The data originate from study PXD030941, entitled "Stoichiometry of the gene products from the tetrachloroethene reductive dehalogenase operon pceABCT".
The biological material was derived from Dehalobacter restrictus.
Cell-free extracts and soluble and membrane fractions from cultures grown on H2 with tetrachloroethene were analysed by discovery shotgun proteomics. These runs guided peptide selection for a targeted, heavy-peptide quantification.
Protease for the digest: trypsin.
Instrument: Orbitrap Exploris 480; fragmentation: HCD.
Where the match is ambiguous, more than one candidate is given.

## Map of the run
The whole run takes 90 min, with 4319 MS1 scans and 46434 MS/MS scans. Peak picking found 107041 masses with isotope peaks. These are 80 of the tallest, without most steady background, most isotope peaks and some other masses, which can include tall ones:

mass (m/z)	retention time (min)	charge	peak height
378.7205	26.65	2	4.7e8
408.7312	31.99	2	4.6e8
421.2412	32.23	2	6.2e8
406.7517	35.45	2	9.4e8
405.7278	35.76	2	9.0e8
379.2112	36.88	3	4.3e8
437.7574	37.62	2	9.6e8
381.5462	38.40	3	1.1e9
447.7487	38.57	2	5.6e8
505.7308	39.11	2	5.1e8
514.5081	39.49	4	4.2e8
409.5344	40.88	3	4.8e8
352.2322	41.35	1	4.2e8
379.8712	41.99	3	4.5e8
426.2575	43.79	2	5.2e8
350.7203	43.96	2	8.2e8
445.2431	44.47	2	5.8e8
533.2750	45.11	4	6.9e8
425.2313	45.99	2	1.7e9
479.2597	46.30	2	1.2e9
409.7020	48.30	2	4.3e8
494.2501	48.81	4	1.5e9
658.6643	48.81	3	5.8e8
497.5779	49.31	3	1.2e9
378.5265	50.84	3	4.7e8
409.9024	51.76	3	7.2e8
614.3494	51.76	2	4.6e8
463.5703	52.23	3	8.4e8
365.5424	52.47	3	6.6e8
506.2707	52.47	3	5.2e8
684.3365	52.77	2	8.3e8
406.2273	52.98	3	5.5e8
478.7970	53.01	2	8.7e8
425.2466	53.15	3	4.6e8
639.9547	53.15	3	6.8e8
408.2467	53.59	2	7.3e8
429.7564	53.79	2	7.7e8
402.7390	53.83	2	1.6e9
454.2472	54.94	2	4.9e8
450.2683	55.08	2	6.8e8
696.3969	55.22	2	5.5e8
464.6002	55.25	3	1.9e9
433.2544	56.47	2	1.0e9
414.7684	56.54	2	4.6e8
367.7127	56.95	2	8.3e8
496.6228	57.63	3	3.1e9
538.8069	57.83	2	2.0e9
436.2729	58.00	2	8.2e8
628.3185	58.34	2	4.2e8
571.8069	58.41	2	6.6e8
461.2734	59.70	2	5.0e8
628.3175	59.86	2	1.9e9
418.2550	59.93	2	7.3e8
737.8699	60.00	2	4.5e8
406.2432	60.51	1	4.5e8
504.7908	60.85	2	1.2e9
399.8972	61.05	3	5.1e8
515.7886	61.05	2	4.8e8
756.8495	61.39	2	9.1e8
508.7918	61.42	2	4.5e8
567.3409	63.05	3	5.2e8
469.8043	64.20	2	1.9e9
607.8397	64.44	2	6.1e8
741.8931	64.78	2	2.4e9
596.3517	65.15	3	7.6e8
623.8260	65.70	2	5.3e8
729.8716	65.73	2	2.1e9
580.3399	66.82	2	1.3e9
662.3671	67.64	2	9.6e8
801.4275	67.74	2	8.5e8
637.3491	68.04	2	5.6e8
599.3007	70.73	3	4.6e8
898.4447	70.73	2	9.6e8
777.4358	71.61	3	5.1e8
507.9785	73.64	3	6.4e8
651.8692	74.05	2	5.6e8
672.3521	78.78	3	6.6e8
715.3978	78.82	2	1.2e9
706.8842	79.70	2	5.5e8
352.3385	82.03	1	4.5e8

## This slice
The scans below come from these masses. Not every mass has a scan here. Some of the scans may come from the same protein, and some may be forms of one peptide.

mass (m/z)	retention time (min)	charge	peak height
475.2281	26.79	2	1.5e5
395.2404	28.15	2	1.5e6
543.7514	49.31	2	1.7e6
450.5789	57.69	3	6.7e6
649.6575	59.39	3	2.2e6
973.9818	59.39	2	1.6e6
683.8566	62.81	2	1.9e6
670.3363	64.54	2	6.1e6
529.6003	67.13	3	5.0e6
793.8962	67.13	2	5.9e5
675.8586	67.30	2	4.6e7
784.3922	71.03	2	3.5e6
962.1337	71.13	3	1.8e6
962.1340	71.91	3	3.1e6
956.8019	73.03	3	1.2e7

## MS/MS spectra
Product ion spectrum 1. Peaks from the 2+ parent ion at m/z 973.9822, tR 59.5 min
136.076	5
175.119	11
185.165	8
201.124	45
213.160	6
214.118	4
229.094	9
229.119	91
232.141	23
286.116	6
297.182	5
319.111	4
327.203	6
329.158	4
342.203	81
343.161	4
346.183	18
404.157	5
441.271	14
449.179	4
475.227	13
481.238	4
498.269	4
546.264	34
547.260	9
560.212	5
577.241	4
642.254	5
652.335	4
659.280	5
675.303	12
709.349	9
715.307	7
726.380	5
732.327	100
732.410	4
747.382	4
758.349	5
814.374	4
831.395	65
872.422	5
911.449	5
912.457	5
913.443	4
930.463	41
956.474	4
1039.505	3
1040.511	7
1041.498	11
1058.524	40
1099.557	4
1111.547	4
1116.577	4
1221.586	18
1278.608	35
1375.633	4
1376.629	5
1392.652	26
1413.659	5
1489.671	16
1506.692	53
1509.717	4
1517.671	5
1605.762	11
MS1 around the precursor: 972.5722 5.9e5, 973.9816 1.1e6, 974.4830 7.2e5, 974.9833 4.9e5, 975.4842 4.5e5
Ion assignments:
136.076  imm(Y)
175.119  y1
185.165  int(LV-CO)
201.124  a2
213.160  int(LV)
214.118  int(VN)
229.094  int(NN)
229.119  b2
232.141  y2
286.116  int(NNG)
327.203  int(LVN)
329.158  y3-NH3
342.203  b3
346.183  y3
441.271  b4
449.179  int(NNGY)
475.227  y4
546.264  y5
652.335  b6-NH3
675.303  y6
709.349  b7-NH3
715.307  y7-NH3
726.380  b7
732.327  y7
814.374  y8-NH3
831.395  y8
872.422  b8-NH3
912.457  y9-H2O
913.443  y9-NH3
930.463  y9
1040.511  y10-H2O
1041.498  y10-NH3
1058.524  y10
1116.577  b10
1221.586  y11
1278.608  y12
1375.633  y13-NH3
1376.629  y13-NH3+i
1392.652  y13
1489.671  y14-NH3
1506.692  y14
1605.762  y15
Candidate: DILVNNGYQVVGEAENGR [0.99]

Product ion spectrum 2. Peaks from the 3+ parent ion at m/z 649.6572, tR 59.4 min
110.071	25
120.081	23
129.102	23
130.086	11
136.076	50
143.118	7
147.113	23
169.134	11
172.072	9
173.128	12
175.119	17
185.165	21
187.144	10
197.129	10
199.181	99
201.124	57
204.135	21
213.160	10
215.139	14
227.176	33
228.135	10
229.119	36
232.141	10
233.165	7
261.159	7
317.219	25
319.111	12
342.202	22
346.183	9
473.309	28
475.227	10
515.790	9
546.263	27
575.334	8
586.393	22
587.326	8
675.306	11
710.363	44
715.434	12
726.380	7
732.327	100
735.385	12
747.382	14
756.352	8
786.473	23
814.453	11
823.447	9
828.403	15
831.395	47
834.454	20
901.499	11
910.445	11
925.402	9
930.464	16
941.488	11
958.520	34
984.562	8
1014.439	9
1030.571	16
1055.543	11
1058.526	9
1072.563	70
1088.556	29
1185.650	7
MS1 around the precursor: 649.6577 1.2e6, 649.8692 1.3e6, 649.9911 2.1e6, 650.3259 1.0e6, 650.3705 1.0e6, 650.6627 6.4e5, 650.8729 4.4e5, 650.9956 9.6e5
Same neutral mass as scan 1, at another charge and at about the same time. Shared peaks include that scan's y3, y4, y5, y6, y7, y8, y9 and y10.
Ion assignments:
136.076  imm(Y)
175.119  y1
201.124  a2
229.119  b2
232.141  y2
342.202  b3
346.183  y3
475.227  y4
546.263  y5
675.306  y6
726.380  b7
732.327  y7
831.395  y8
930.464  y9
1058.526  y10
Candidate: DILVNNGYQVVGEAENGR [0.99]

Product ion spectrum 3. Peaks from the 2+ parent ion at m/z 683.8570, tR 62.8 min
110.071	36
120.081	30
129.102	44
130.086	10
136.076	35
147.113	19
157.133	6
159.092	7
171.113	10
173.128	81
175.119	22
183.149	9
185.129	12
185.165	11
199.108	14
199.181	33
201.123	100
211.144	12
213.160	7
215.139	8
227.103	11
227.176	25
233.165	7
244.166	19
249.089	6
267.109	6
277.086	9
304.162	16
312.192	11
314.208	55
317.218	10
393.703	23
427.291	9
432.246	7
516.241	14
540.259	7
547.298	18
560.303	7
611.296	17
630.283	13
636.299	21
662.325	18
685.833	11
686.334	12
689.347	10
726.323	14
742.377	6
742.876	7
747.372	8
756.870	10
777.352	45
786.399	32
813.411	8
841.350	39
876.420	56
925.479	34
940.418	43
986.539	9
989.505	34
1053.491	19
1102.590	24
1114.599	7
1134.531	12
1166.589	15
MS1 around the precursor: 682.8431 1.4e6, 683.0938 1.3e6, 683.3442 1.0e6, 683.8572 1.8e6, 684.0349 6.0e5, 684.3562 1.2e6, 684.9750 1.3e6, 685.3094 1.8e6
Ion assignments:
120.081  imm(F)
173.128  a2
175.119  y1
201.123  b2
314.208  b3
427.291  b4
540.259  y4
547.298  y5-CH4SO
611.296  y5
662.325  y6-CH4SO
726.323  y6
777.352  y7-CH4SO
841.350  y7
876.420  y8-CH4SO
940.418  y8
989.505  y9-CH4SO
1102.590  y10-CH4SO
1166.589  y10
Candidate: TVLLVDDAAFM(+15.99)R [0.99]

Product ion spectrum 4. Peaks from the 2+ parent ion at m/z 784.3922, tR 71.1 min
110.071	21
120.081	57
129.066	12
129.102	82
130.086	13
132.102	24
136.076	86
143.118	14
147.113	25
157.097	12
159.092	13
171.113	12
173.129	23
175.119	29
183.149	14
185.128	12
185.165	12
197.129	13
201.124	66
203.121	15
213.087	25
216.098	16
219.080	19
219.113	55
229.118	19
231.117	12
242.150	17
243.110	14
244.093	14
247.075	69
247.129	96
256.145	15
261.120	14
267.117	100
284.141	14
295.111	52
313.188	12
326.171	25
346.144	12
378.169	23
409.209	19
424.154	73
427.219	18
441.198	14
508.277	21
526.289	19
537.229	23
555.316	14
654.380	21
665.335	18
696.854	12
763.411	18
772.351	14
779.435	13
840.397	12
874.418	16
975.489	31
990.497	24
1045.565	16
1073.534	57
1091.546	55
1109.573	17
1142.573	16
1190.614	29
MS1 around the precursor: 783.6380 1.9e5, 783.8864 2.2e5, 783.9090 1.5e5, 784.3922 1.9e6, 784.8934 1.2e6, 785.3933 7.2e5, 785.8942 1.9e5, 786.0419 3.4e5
Ion assignments:
132.102  y1
136.076  imm(Y)
229.118  y2-H2O
247.129  y2
267.117  a2
295.111  b2
326.171  int(PDI)
346.144  int(VMD)
378.169  y3
424.154  b3
427.219  int(PDIT)
526.289  int(PDITV)
665.335  b5
990.497  b8
1073.534  b9-H2O
1091.546  b9
1190.614  b10
Candidate: YMELKPDITVMDI [0.99]

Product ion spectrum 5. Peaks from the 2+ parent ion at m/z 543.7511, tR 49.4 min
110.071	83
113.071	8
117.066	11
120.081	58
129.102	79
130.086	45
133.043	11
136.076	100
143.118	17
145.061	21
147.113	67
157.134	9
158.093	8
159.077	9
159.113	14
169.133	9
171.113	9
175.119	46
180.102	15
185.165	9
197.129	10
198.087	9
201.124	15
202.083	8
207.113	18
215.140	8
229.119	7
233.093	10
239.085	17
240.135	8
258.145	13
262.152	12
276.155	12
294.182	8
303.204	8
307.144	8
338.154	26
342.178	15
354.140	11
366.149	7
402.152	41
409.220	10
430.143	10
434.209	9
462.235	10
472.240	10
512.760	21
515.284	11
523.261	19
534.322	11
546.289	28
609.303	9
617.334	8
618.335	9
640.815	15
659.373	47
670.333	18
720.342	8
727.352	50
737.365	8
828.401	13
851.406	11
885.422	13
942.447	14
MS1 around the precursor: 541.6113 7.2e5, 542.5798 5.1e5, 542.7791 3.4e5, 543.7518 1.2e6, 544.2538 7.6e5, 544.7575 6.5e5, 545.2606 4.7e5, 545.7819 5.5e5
Ion assignments:
117.066  a2
120.081  imm(F)
145.061  b2
158.093  y1-NH3
175.119  y1
202.083  b3
262.152  y2
409.220  y3
434.209  y8-H2O^2
523.261  y4
670.333  y5
727.352  y6
828.401  y7
885.422  y8
942.447  y9
Candidate: SGGGTGFNFSR [0.99]

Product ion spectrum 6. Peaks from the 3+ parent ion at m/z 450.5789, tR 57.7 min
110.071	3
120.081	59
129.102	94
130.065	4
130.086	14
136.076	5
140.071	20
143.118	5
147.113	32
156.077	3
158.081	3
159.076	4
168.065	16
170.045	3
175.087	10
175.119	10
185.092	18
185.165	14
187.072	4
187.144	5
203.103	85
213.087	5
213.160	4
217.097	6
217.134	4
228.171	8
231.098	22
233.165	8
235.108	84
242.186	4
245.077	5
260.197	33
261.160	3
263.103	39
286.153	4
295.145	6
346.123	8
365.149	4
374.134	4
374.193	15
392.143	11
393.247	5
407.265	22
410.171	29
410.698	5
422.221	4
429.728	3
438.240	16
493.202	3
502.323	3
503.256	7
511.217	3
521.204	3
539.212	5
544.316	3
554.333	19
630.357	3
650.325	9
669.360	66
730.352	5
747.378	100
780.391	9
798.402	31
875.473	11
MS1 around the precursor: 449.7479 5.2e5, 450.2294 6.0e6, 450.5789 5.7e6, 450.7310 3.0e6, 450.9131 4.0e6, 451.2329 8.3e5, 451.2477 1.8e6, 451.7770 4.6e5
Ion assignments:
120.081  imm(F)
175.119  y1
235.108  a2
263.103  b2
286.153  y2-H2O
374.193  y6^2
429.728  y7-NH3^2
438.240  y7^2
503.256  y4
544.316  y9^2
650.325  y5
730.352  y6-NH3
747.378  y6
875.473  y7
Candidate: DFIVKPFQAER [0.99]
Likely also present: TEDFFLK, charge 2, m/z 450.23; its peaks: y1 147.113, b2 231.098, y2 260.197, b3 346.123, y3 407.265, y4 554.333, y5 669.360, y6 798.402

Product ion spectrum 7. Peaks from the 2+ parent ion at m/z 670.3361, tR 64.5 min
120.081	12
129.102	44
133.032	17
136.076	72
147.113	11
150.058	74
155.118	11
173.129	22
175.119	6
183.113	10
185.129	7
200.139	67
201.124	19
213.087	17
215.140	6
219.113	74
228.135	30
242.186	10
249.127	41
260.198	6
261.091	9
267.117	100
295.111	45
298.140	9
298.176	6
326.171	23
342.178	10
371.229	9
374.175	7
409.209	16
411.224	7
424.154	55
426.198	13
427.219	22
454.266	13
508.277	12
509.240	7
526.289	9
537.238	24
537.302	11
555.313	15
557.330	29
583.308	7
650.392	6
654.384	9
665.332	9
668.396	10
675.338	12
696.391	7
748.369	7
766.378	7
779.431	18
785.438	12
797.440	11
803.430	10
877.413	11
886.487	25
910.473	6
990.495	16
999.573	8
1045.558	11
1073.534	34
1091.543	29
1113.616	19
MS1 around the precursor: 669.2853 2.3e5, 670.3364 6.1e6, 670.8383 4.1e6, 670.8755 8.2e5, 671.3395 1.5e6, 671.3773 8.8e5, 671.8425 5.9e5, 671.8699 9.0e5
Relative to scan 4, the neutral mass is about 228.11 Da lighter. Shared peaks include that scan's b2, b3, b5, b8 and b9. Moved by the same mass: scan 4's y3 to 150.058 (y1 here).
Ion assignments:
136.076  imm(Y)
150.058  y1
173.129  int(TV-CO)
183.113  int(TV-H2O)
201.124  int(TV)
213.087  int(PD)
215.140  int(IT)
242.186  int(LK)
249.127  y2
261.091  int(ME)
267.117  a2
295.111  b2
326.171  int(PDI)
371.229  int(ELK)
374.175  int(MEL)
424.154  b3
427.219  int(PDIT)
454.266  int(LKPD)
509.240  a4
526.289  int(PDITV)
537.238  b4
665.332  b5
675.338  y6
803.430  y7
877.413  b7
990.495  b8
1045.558  y9
1073.534  b9-H2O
1091.543  b9
Candidate: YMELKPDITVM [0.99]

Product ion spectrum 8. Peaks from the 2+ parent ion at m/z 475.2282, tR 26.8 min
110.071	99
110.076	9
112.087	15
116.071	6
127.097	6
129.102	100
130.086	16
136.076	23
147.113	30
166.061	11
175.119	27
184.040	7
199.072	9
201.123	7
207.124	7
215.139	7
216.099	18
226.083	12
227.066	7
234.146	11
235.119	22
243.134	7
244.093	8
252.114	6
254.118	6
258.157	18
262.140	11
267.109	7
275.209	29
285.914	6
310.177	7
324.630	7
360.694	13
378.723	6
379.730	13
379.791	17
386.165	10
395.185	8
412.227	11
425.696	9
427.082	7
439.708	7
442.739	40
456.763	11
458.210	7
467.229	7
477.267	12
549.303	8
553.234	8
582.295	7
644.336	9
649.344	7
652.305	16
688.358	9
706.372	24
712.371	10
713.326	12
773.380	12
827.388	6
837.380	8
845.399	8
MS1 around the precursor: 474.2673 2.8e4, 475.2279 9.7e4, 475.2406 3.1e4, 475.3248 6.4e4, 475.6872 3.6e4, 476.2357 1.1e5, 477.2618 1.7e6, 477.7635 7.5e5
Ion assignments: no ion series assigned
Candidate: no confident match

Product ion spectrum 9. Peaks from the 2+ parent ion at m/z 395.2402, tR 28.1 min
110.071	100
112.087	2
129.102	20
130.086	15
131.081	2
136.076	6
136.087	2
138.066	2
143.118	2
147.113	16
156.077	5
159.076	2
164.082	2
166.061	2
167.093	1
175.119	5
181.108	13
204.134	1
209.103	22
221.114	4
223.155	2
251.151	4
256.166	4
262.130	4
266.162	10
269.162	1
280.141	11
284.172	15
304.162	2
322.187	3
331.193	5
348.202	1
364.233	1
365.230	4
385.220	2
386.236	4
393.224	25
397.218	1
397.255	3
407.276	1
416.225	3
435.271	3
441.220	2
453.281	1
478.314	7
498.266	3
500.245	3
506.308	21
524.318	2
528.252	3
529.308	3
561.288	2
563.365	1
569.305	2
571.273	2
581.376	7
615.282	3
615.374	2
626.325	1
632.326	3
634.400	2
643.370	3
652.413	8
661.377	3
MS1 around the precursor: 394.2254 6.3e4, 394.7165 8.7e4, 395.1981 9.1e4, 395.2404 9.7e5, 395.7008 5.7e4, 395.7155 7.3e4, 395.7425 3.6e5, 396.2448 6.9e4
Ion assignments:
110.071  imm(H)
129.102  y1-H2O
130.086  y1-NH3
147.113  y1
181.108  a2
209.103  b2
223.155  int(IH-CO)
251.151  int(IH)
256.166  int(AAI)
262.130  b3-H2O
266.162  y2-H2O
280.141  b3
284.172  y2
322.187  b6^2
364.233  int(IIH)
365.230  a4
386.236  p-H2O^2
393.224  b4
397.255  y3
435.271  int(AIIH)
478.314  a5
506.308  b5
581.376  y5
615.374  a6
643.370  b6
652.413  y6
Candidate: HAAIIHK [0.99]

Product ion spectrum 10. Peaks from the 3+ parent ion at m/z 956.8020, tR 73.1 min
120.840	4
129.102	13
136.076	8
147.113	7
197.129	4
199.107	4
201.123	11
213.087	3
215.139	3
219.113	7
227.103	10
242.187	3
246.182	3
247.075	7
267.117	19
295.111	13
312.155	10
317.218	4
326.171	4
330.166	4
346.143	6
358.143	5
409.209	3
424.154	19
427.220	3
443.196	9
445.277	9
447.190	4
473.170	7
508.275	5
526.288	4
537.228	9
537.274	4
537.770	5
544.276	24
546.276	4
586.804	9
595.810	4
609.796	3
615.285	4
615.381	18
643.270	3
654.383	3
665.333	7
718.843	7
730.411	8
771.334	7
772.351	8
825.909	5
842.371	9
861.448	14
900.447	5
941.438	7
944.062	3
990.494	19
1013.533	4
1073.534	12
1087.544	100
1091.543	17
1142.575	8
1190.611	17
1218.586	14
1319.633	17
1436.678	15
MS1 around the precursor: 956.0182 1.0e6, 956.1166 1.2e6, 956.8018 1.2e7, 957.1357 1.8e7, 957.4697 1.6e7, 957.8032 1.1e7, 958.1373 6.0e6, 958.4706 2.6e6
Compared with scan 4, the neutral mass is about 1300.61 Da heavier. Recurring here: scan 4's b2, b3, b5, b8, b9 and b10.
Ion assignments:
129.102  y1-H2O
136.076  imm(Y)
147.113  y1
197.129  int(IT-H2O)
199.107  int(PE-CO)
201.123  int(TV)
213.087  int(PD)
215.139  int(IT)
227.103  int(PE)
242.187  int(LK)
246.182  y2
247.075  int(MD)
267.117  a2
295.111  b2
312.155  int(DIT-H2O)
317.218  y3
326.171  int(PDI)
330.166  int(DIT)
346.143  int(VMD)
358.143  int(MPE)
424.154  b3
427.220  int(PDIT)
445.277  y4
447.190  int(TVMD)
473.170  int(PEMD)
526.288  int(PDITV)
537.274  b9-H2O^2
544.276  y10^2
546.276  b9^2
586.804  b10-H2O^2
595.810  b10^2
609.796  y11^2
615.381  y6
665.333  b5
718.843  b12^2
730.411  y7
825.909  b14^2
861.448  y8
990.494  b8
1073.534  b9-H2O
1087.544  y10
1091.543  b9
1190.611  b10
1218.586  y11
1319.633  y12
1436.678  b12
Candidate: YMELKPDITVMDITMPEMDGLQAVK [0.99]

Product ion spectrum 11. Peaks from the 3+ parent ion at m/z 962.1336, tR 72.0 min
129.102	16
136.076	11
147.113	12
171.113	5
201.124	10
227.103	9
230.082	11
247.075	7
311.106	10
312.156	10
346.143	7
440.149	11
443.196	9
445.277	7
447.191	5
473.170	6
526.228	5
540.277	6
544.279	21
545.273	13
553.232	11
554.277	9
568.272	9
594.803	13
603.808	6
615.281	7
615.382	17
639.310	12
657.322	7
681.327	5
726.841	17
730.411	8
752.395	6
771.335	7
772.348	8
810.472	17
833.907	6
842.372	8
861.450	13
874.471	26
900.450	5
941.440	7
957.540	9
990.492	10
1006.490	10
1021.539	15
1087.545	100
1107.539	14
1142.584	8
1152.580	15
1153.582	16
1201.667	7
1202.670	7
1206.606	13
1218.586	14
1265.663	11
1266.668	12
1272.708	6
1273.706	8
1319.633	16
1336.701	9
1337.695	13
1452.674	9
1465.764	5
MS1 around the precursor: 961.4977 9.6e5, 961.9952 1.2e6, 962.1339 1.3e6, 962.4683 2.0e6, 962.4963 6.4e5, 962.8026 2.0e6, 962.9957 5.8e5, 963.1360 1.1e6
Against scan 10, this peptide measures about 15.99 Da heavier. The peaks in common include scan 10's y4, y6, y7, y8, y10, y10^2, y11 and y12. Shifted by that mass: scan 10's b2 to 311.106, b3 to 440.149, b5 to 681.327, b8 to 1006.490, b9 to 1107.539.
Ion assignments:
129.102  y1-H2O
136.076  imm(Y)
147.113  y1
201.124  int(TV)
227.103  int(PE)
247.075  int(MD)
311.106  b2
346.143  int(VMD)
440.149  b3
445.277  y4
447.191  int(TVMD)
473.170  int(PEMD)
544.279  y10^2
545.273  b9-H2O^2
553.232  b4
554.277  b9^2
594.803  b10-H2O^2
603.808  b10^2
615.382  y6
681.327  b5
726.841  b12^2
730.411  y7
833.907  b14^2
861.450  y8
990.492  y9
1006.490  b8
1087.545  y10
1107.539  b9
1206.606  b10
1218.586  y11
1319.633  y12
1452.674  b12
Candidate: YM(+15.99)ELKPDITVMDITMPEMDGLQAVK [0.99]
Likely also present: LGEGTGAALMFPM(+15.99)VEAALK, charge 2, m/z 961.49; its peaks: b2 171.113, b8 657.322, y8 874.471, y9 1021.539, y10 1152.580, y11 1265.663, y12 1336.701

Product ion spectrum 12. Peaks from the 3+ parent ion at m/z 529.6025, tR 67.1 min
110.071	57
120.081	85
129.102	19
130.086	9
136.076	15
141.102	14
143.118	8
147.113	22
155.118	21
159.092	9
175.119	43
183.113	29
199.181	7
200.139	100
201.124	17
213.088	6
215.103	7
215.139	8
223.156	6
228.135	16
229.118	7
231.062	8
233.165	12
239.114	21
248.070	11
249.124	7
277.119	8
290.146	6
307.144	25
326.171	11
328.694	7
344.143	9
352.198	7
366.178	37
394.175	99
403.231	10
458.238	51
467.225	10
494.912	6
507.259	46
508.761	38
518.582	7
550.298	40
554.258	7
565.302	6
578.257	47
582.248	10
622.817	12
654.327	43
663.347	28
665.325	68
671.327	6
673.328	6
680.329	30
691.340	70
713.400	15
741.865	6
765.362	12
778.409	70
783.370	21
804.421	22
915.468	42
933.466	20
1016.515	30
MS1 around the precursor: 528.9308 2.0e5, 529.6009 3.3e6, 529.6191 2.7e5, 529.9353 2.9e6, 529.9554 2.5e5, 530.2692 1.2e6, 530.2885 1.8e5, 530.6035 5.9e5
Ion assignments:
110.071  imm(H)
120.081  imm(F)
129.102  y1-H2O
130.086  y1-NH3
147.113  y1
201.124  a2
213.088  int(PD)
229.118  b2
248.070  int(SC(+57.02))
249.124  int(EF-CO)
277.119  int(EF)
307.144  y2
326.171  int(PDI)
366.178  b3
394.175  y3
507.259  y4
578.257  b5
654.327  y5
663.347  a6
671.327  y11-NH3^2
673.328  b6-H2O
691.340  b6
765.362  y6-H2O
783.370  y6
804.421  b7
933.466  b8
Candidate: IDHPDILEFISC(+57.02)K [0.99]

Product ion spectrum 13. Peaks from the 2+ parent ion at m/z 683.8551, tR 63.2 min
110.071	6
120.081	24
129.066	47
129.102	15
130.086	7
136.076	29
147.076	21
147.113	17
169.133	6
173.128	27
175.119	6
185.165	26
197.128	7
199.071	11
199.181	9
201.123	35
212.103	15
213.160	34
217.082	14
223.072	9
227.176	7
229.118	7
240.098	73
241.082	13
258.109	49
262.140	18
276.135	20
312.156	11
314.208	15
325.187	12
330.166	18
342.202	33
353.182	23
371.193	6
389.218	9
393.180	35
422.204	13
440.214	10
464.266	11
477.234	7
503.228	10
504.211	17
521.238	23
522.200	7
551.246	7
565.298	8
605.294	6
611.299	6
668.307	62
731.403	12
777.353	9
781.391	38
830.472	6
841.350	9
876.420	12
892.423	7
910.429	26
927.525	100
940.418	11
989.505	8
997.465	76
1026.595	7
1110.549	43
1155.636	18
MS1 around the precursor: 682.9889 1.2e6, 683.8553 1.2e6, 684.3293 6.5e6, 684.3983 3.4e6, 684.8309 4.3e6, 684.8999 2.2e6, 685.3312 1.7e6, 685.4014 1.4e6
The same precursor as scan 3 and at about the same time. The peaks in common include that scan's b2, b3, y1, y5, y7 and y8.
Ion assignments:
120.081  imm(F)
173.128  a2
175.119  y1
201.123  b2
314.208  b3
611.299  y5
777.353  y7-CH4SO
841.350  y7
876.420  y8-CH4SO
940.418  y8
989.505  y9-CH4SO
Candidate: TVLLVDDAAFM(+15.99)R [0.90]
Likely also present: IVEVPVGESLIGR, charge 2, m/z 684.40; its peaks: b2 213.160, b3 342.202, y7 731.403, y8 830.472, y9 927.525, y10 1026.595, y11 1155.636

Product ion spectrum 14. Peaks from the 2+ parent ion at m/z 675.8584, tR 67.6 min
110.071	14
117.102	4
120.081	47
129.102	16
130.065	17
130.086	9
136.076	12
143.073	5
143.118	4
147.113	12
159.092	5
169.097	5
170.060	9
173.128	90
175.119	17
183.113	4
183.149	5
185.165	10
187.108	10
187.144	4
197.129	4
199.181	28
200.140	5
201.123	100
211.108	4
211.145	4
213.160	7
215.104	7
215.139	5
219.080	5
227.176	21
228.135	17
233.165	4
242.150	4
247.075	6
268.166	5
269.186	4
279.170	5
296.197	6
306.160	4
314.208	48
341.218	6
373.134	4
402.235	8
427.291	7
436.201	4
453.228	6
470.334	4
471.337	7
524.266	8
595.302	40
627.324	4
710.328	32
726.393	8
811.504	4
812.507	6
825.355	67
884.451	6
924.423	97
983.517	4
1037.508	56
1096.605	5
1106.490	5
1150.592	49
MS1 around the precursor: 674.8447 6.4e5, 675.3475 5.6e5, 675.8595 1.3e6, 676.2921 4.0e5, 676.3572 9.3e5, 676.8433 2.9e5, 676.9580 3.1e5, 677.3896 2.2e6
Relative to scan 13, the neutral mass is about 15.99 Da lighter. Recurring here: scan 13's b2, b3 and y1. Shifted by that mass: scan 13's y5 to 595.302, y7 to 825.355, y8 to 924.423.
Ion assignments:
120.081  imm(F)
173.128  a2
175.119  y1
183.113  b2-H2O
185.165  int(VL-CO)
187.108  int(VD-CO)
199.181  int(LL-CO)
201.123  b2
213.160  int(VL)
215.104  int(VD)
227.176  int(LL)
296.197  b3-H2O
306.160  y2
314.208  b3
373.134  int(DDAA)
427.291  b4
436.201  y3-NH3
453.228  y3
524.266  y4
595.302  y5
710.328  y6
825.355  y7
924.423  y8
1037.508  y9
1150.592  y10
Candidate: TVLLVDDAAFMR [0.99]

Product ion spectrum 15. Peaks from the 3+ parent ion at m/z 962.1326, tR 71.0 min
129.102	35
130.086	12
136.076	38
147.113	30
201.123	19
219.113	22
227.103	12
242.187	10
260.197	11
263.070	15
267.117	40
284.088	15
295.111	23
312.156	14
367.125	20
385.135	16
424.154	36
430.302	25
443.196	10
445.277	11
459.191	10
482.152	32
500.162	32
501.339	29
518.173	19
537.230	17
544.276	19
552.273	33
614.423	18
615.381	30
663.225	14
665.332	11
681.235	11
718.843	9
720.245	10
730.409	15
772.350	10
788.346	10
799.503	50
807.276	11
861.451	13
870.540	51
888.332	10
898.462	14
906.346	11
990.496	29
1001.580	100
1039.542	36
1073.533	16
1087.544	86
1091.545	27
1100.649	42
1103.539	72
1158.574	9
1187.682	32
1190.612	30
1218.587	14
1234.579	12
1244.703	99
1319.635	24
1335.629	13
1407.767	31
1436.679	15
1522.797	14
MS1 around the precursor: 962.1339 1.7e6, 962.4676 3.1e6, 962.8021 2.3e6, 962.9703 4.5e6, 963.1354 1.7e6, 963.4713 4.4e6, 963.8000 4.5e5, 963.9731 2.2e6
The same precursor as scan 11. A modification may sit on another residue here, which would move the fragments between the two sites. Recurring here: that scan's y1, y4, y6, y7, y8, y10 and y10^2.
Ion assignments:
129.102  y1-H2O
130.086  y1-NH3
136.076  imm(Y)
147.113  y1
267.117  a2
295.111  b2
424.154  b3
445.277  y4
544.276  y10^2
615.381  y6
665.332  b5
718.843  b12^2
730.409  y7
861.451  y8
990.496  b8
1073.533  b9-H2O
1087.544  y10
1091.545  b9
1190.612  b10
1234.579  y11
1335.629  y12
1436.679  b12
Candidate: YMELKPDITVMDITM(+15.99)PEMDGLQAVK [0.70]; YMELKPDITVMDITMPEM(+15.99)DGLQAVK [0.25]
Likely also present: EGDTDYGSVMAGQIAGLIK, charge 2, m/z 962.97; its peaks: y2 260.197, y4 430.302, y5 501.339, b5 518.173, y6 614.423, b6 681.235, y8 799.503, y9 870.540, y10 1001.580, y11 1100.649, y12 1187.682, y13 1244.703, y14 1407.767, y15 1522.797

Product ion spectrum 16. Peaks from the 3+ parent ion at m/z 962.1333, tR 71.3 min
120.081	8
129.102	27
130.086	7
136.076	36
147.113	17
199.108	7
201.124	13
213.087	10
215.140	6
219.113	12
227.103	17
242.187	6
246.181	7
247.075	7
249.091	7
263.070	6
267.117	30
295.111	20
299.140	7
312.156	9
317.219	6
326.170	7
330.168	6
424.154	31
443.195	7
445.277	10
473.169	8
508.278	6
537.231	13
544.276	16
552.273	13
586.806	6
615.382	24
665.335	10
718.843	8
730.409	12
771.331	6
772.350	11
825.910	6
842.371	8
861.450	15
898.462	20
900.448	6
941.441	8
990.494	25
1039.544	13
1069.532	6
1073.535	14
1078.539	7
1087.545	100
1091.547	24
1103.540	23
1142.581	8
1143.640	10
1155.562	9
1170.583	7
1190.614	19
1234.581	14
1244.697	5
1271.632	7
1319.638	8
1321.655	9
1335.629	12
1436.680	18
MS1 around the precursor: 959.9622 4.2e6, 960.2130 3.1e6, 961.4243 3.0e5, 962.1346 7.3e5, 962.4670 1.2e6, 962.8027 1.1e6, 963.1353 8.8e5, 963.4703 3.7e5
Same precursor as scan 11. A modification may sit on another residue here, which would move the fragments between the two sites. Recurring here: scan 11's y1, y4, y6, y7, y8, y10 and y10^2.
Ion assignments:
129.102  y1-H2O
130.086  y1-NH3
136.076  imm(Y)
147.113  y1
199.108  int(PE-CO)
201.124  int(TV)
213.087  int(PD)
215.140  int(IT)
227.103  int(PE)
242.187  int(LK)
246.181  y2
247.075  int(MD)
249.091  int(TM(+15.99))
267.117  a2
295.111  b2
312.156  int(DIT-H2O)
317.219  y3
326.170  int(PDI)
330.168  int(DIT)
424.154  b3
445.277  y4
473.169  int(PEMD)
544.276  y10^2
586.806  b10-H2O^2
615.382  y6
665.335  b5
718.843  b12^2
730.409  y7
825.910  b14^2
861.450  y8
990.494  b8
1069.532  y10-H2O
1073.535  b9-H2O
1087.545  y10
1091.547  b9
1170.583  y11-CH4SO
1190.614  b10
1234.581  y11
1271.632  y12-CH4SO
1321.655  b11
1335.629  y12
1436.680  b12
Candidate: YMELKPDITVMDITM(+15.99)PEMDGLQAVK [0.98]

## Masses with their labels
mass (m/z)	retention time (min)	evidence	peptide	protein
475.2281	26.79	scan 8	no label	-
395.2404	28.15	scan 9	HAAIIHK	Vitamin B12-dependent ribonucleotide reductase (A0A857DLI2)
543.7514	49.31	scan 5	SGGGTGFNFSR	Vitamin B12-dependent ribonucleotide reductase (A0A857DLI2)
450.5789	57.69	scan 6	DFIVKPFQAER	Stage 0 sporulation protein A homolog (A0A857DIX4)
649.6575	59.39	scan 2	DILVNNGYQVVGEAENGR	Stage 0 sporulation protein A homolog (A0A857DIX4)
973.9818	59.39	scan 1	DILVNNGYQVVGEAENGR	Stage 0 sporulation protein A homolog (A0A857DIX4)
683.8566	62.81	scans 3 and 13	TVLLVDDAAFM(+15.99)R	Stage 0 sporulation protein A homolog (A0A857DIX4)
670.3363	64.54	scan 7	YMELKPDITVM	Stage 0 sporulation protein A homolog (A0A857DIX4)
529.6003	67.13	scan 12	IDHPDILEFISC(+57.02)K	Vitamin B12-dependent ribonucleotide reductase (A0A857DLI2)
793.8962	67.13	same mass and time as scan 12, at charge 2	IDHPDILEFISC(+57.02)K	Vitamin B12-dependent ribonucleotide reductase (A0A857DLI2)
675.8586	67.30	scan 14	TVLLVDDAAFMR	Stage 0 sporulation protein A homolog (A0A857DIX4)
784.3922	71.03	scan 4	YMELKPDITVMDI	Stage 0 sporulation protein A homolog (A0A857DIX4)
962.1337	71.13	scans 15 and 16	YMELKPDITVMDITM(+15.99)PEMDGLQAVK	Stage 0 sporulation protein A homolog (A0A857DIX4)
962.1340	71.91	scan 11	YM(+15.99)ELKPDITVMDITMPEMDGLQAVK	Stage 0 sporulation protein A homolog (A0A857DIX4)
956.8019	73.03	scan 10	YMELKPDITVMDITMPEMDGLQAVK	Stage 0 sporulation protein A homolog (A0A857DIX4)

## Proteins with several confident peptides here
- Scans 1, 2, 3, 4, 6, 7, 10, 11, 13, 14, 15 and 16: 6 peptides of Stage 0 sporulation protein A homolog (GQ588_11590, A0A857DIX4). These scans cover residues 4-15, 20-37, 43-67 and 100-110 of its 120 residues.
- Scans 5, 9 and 12: 3 peptides of Vitamin B12-dependent ribonucleotide reductase (GQ588_13550, A0A857DLI2). These scans cover residues 119-136 and 184-196 of its 797 residues.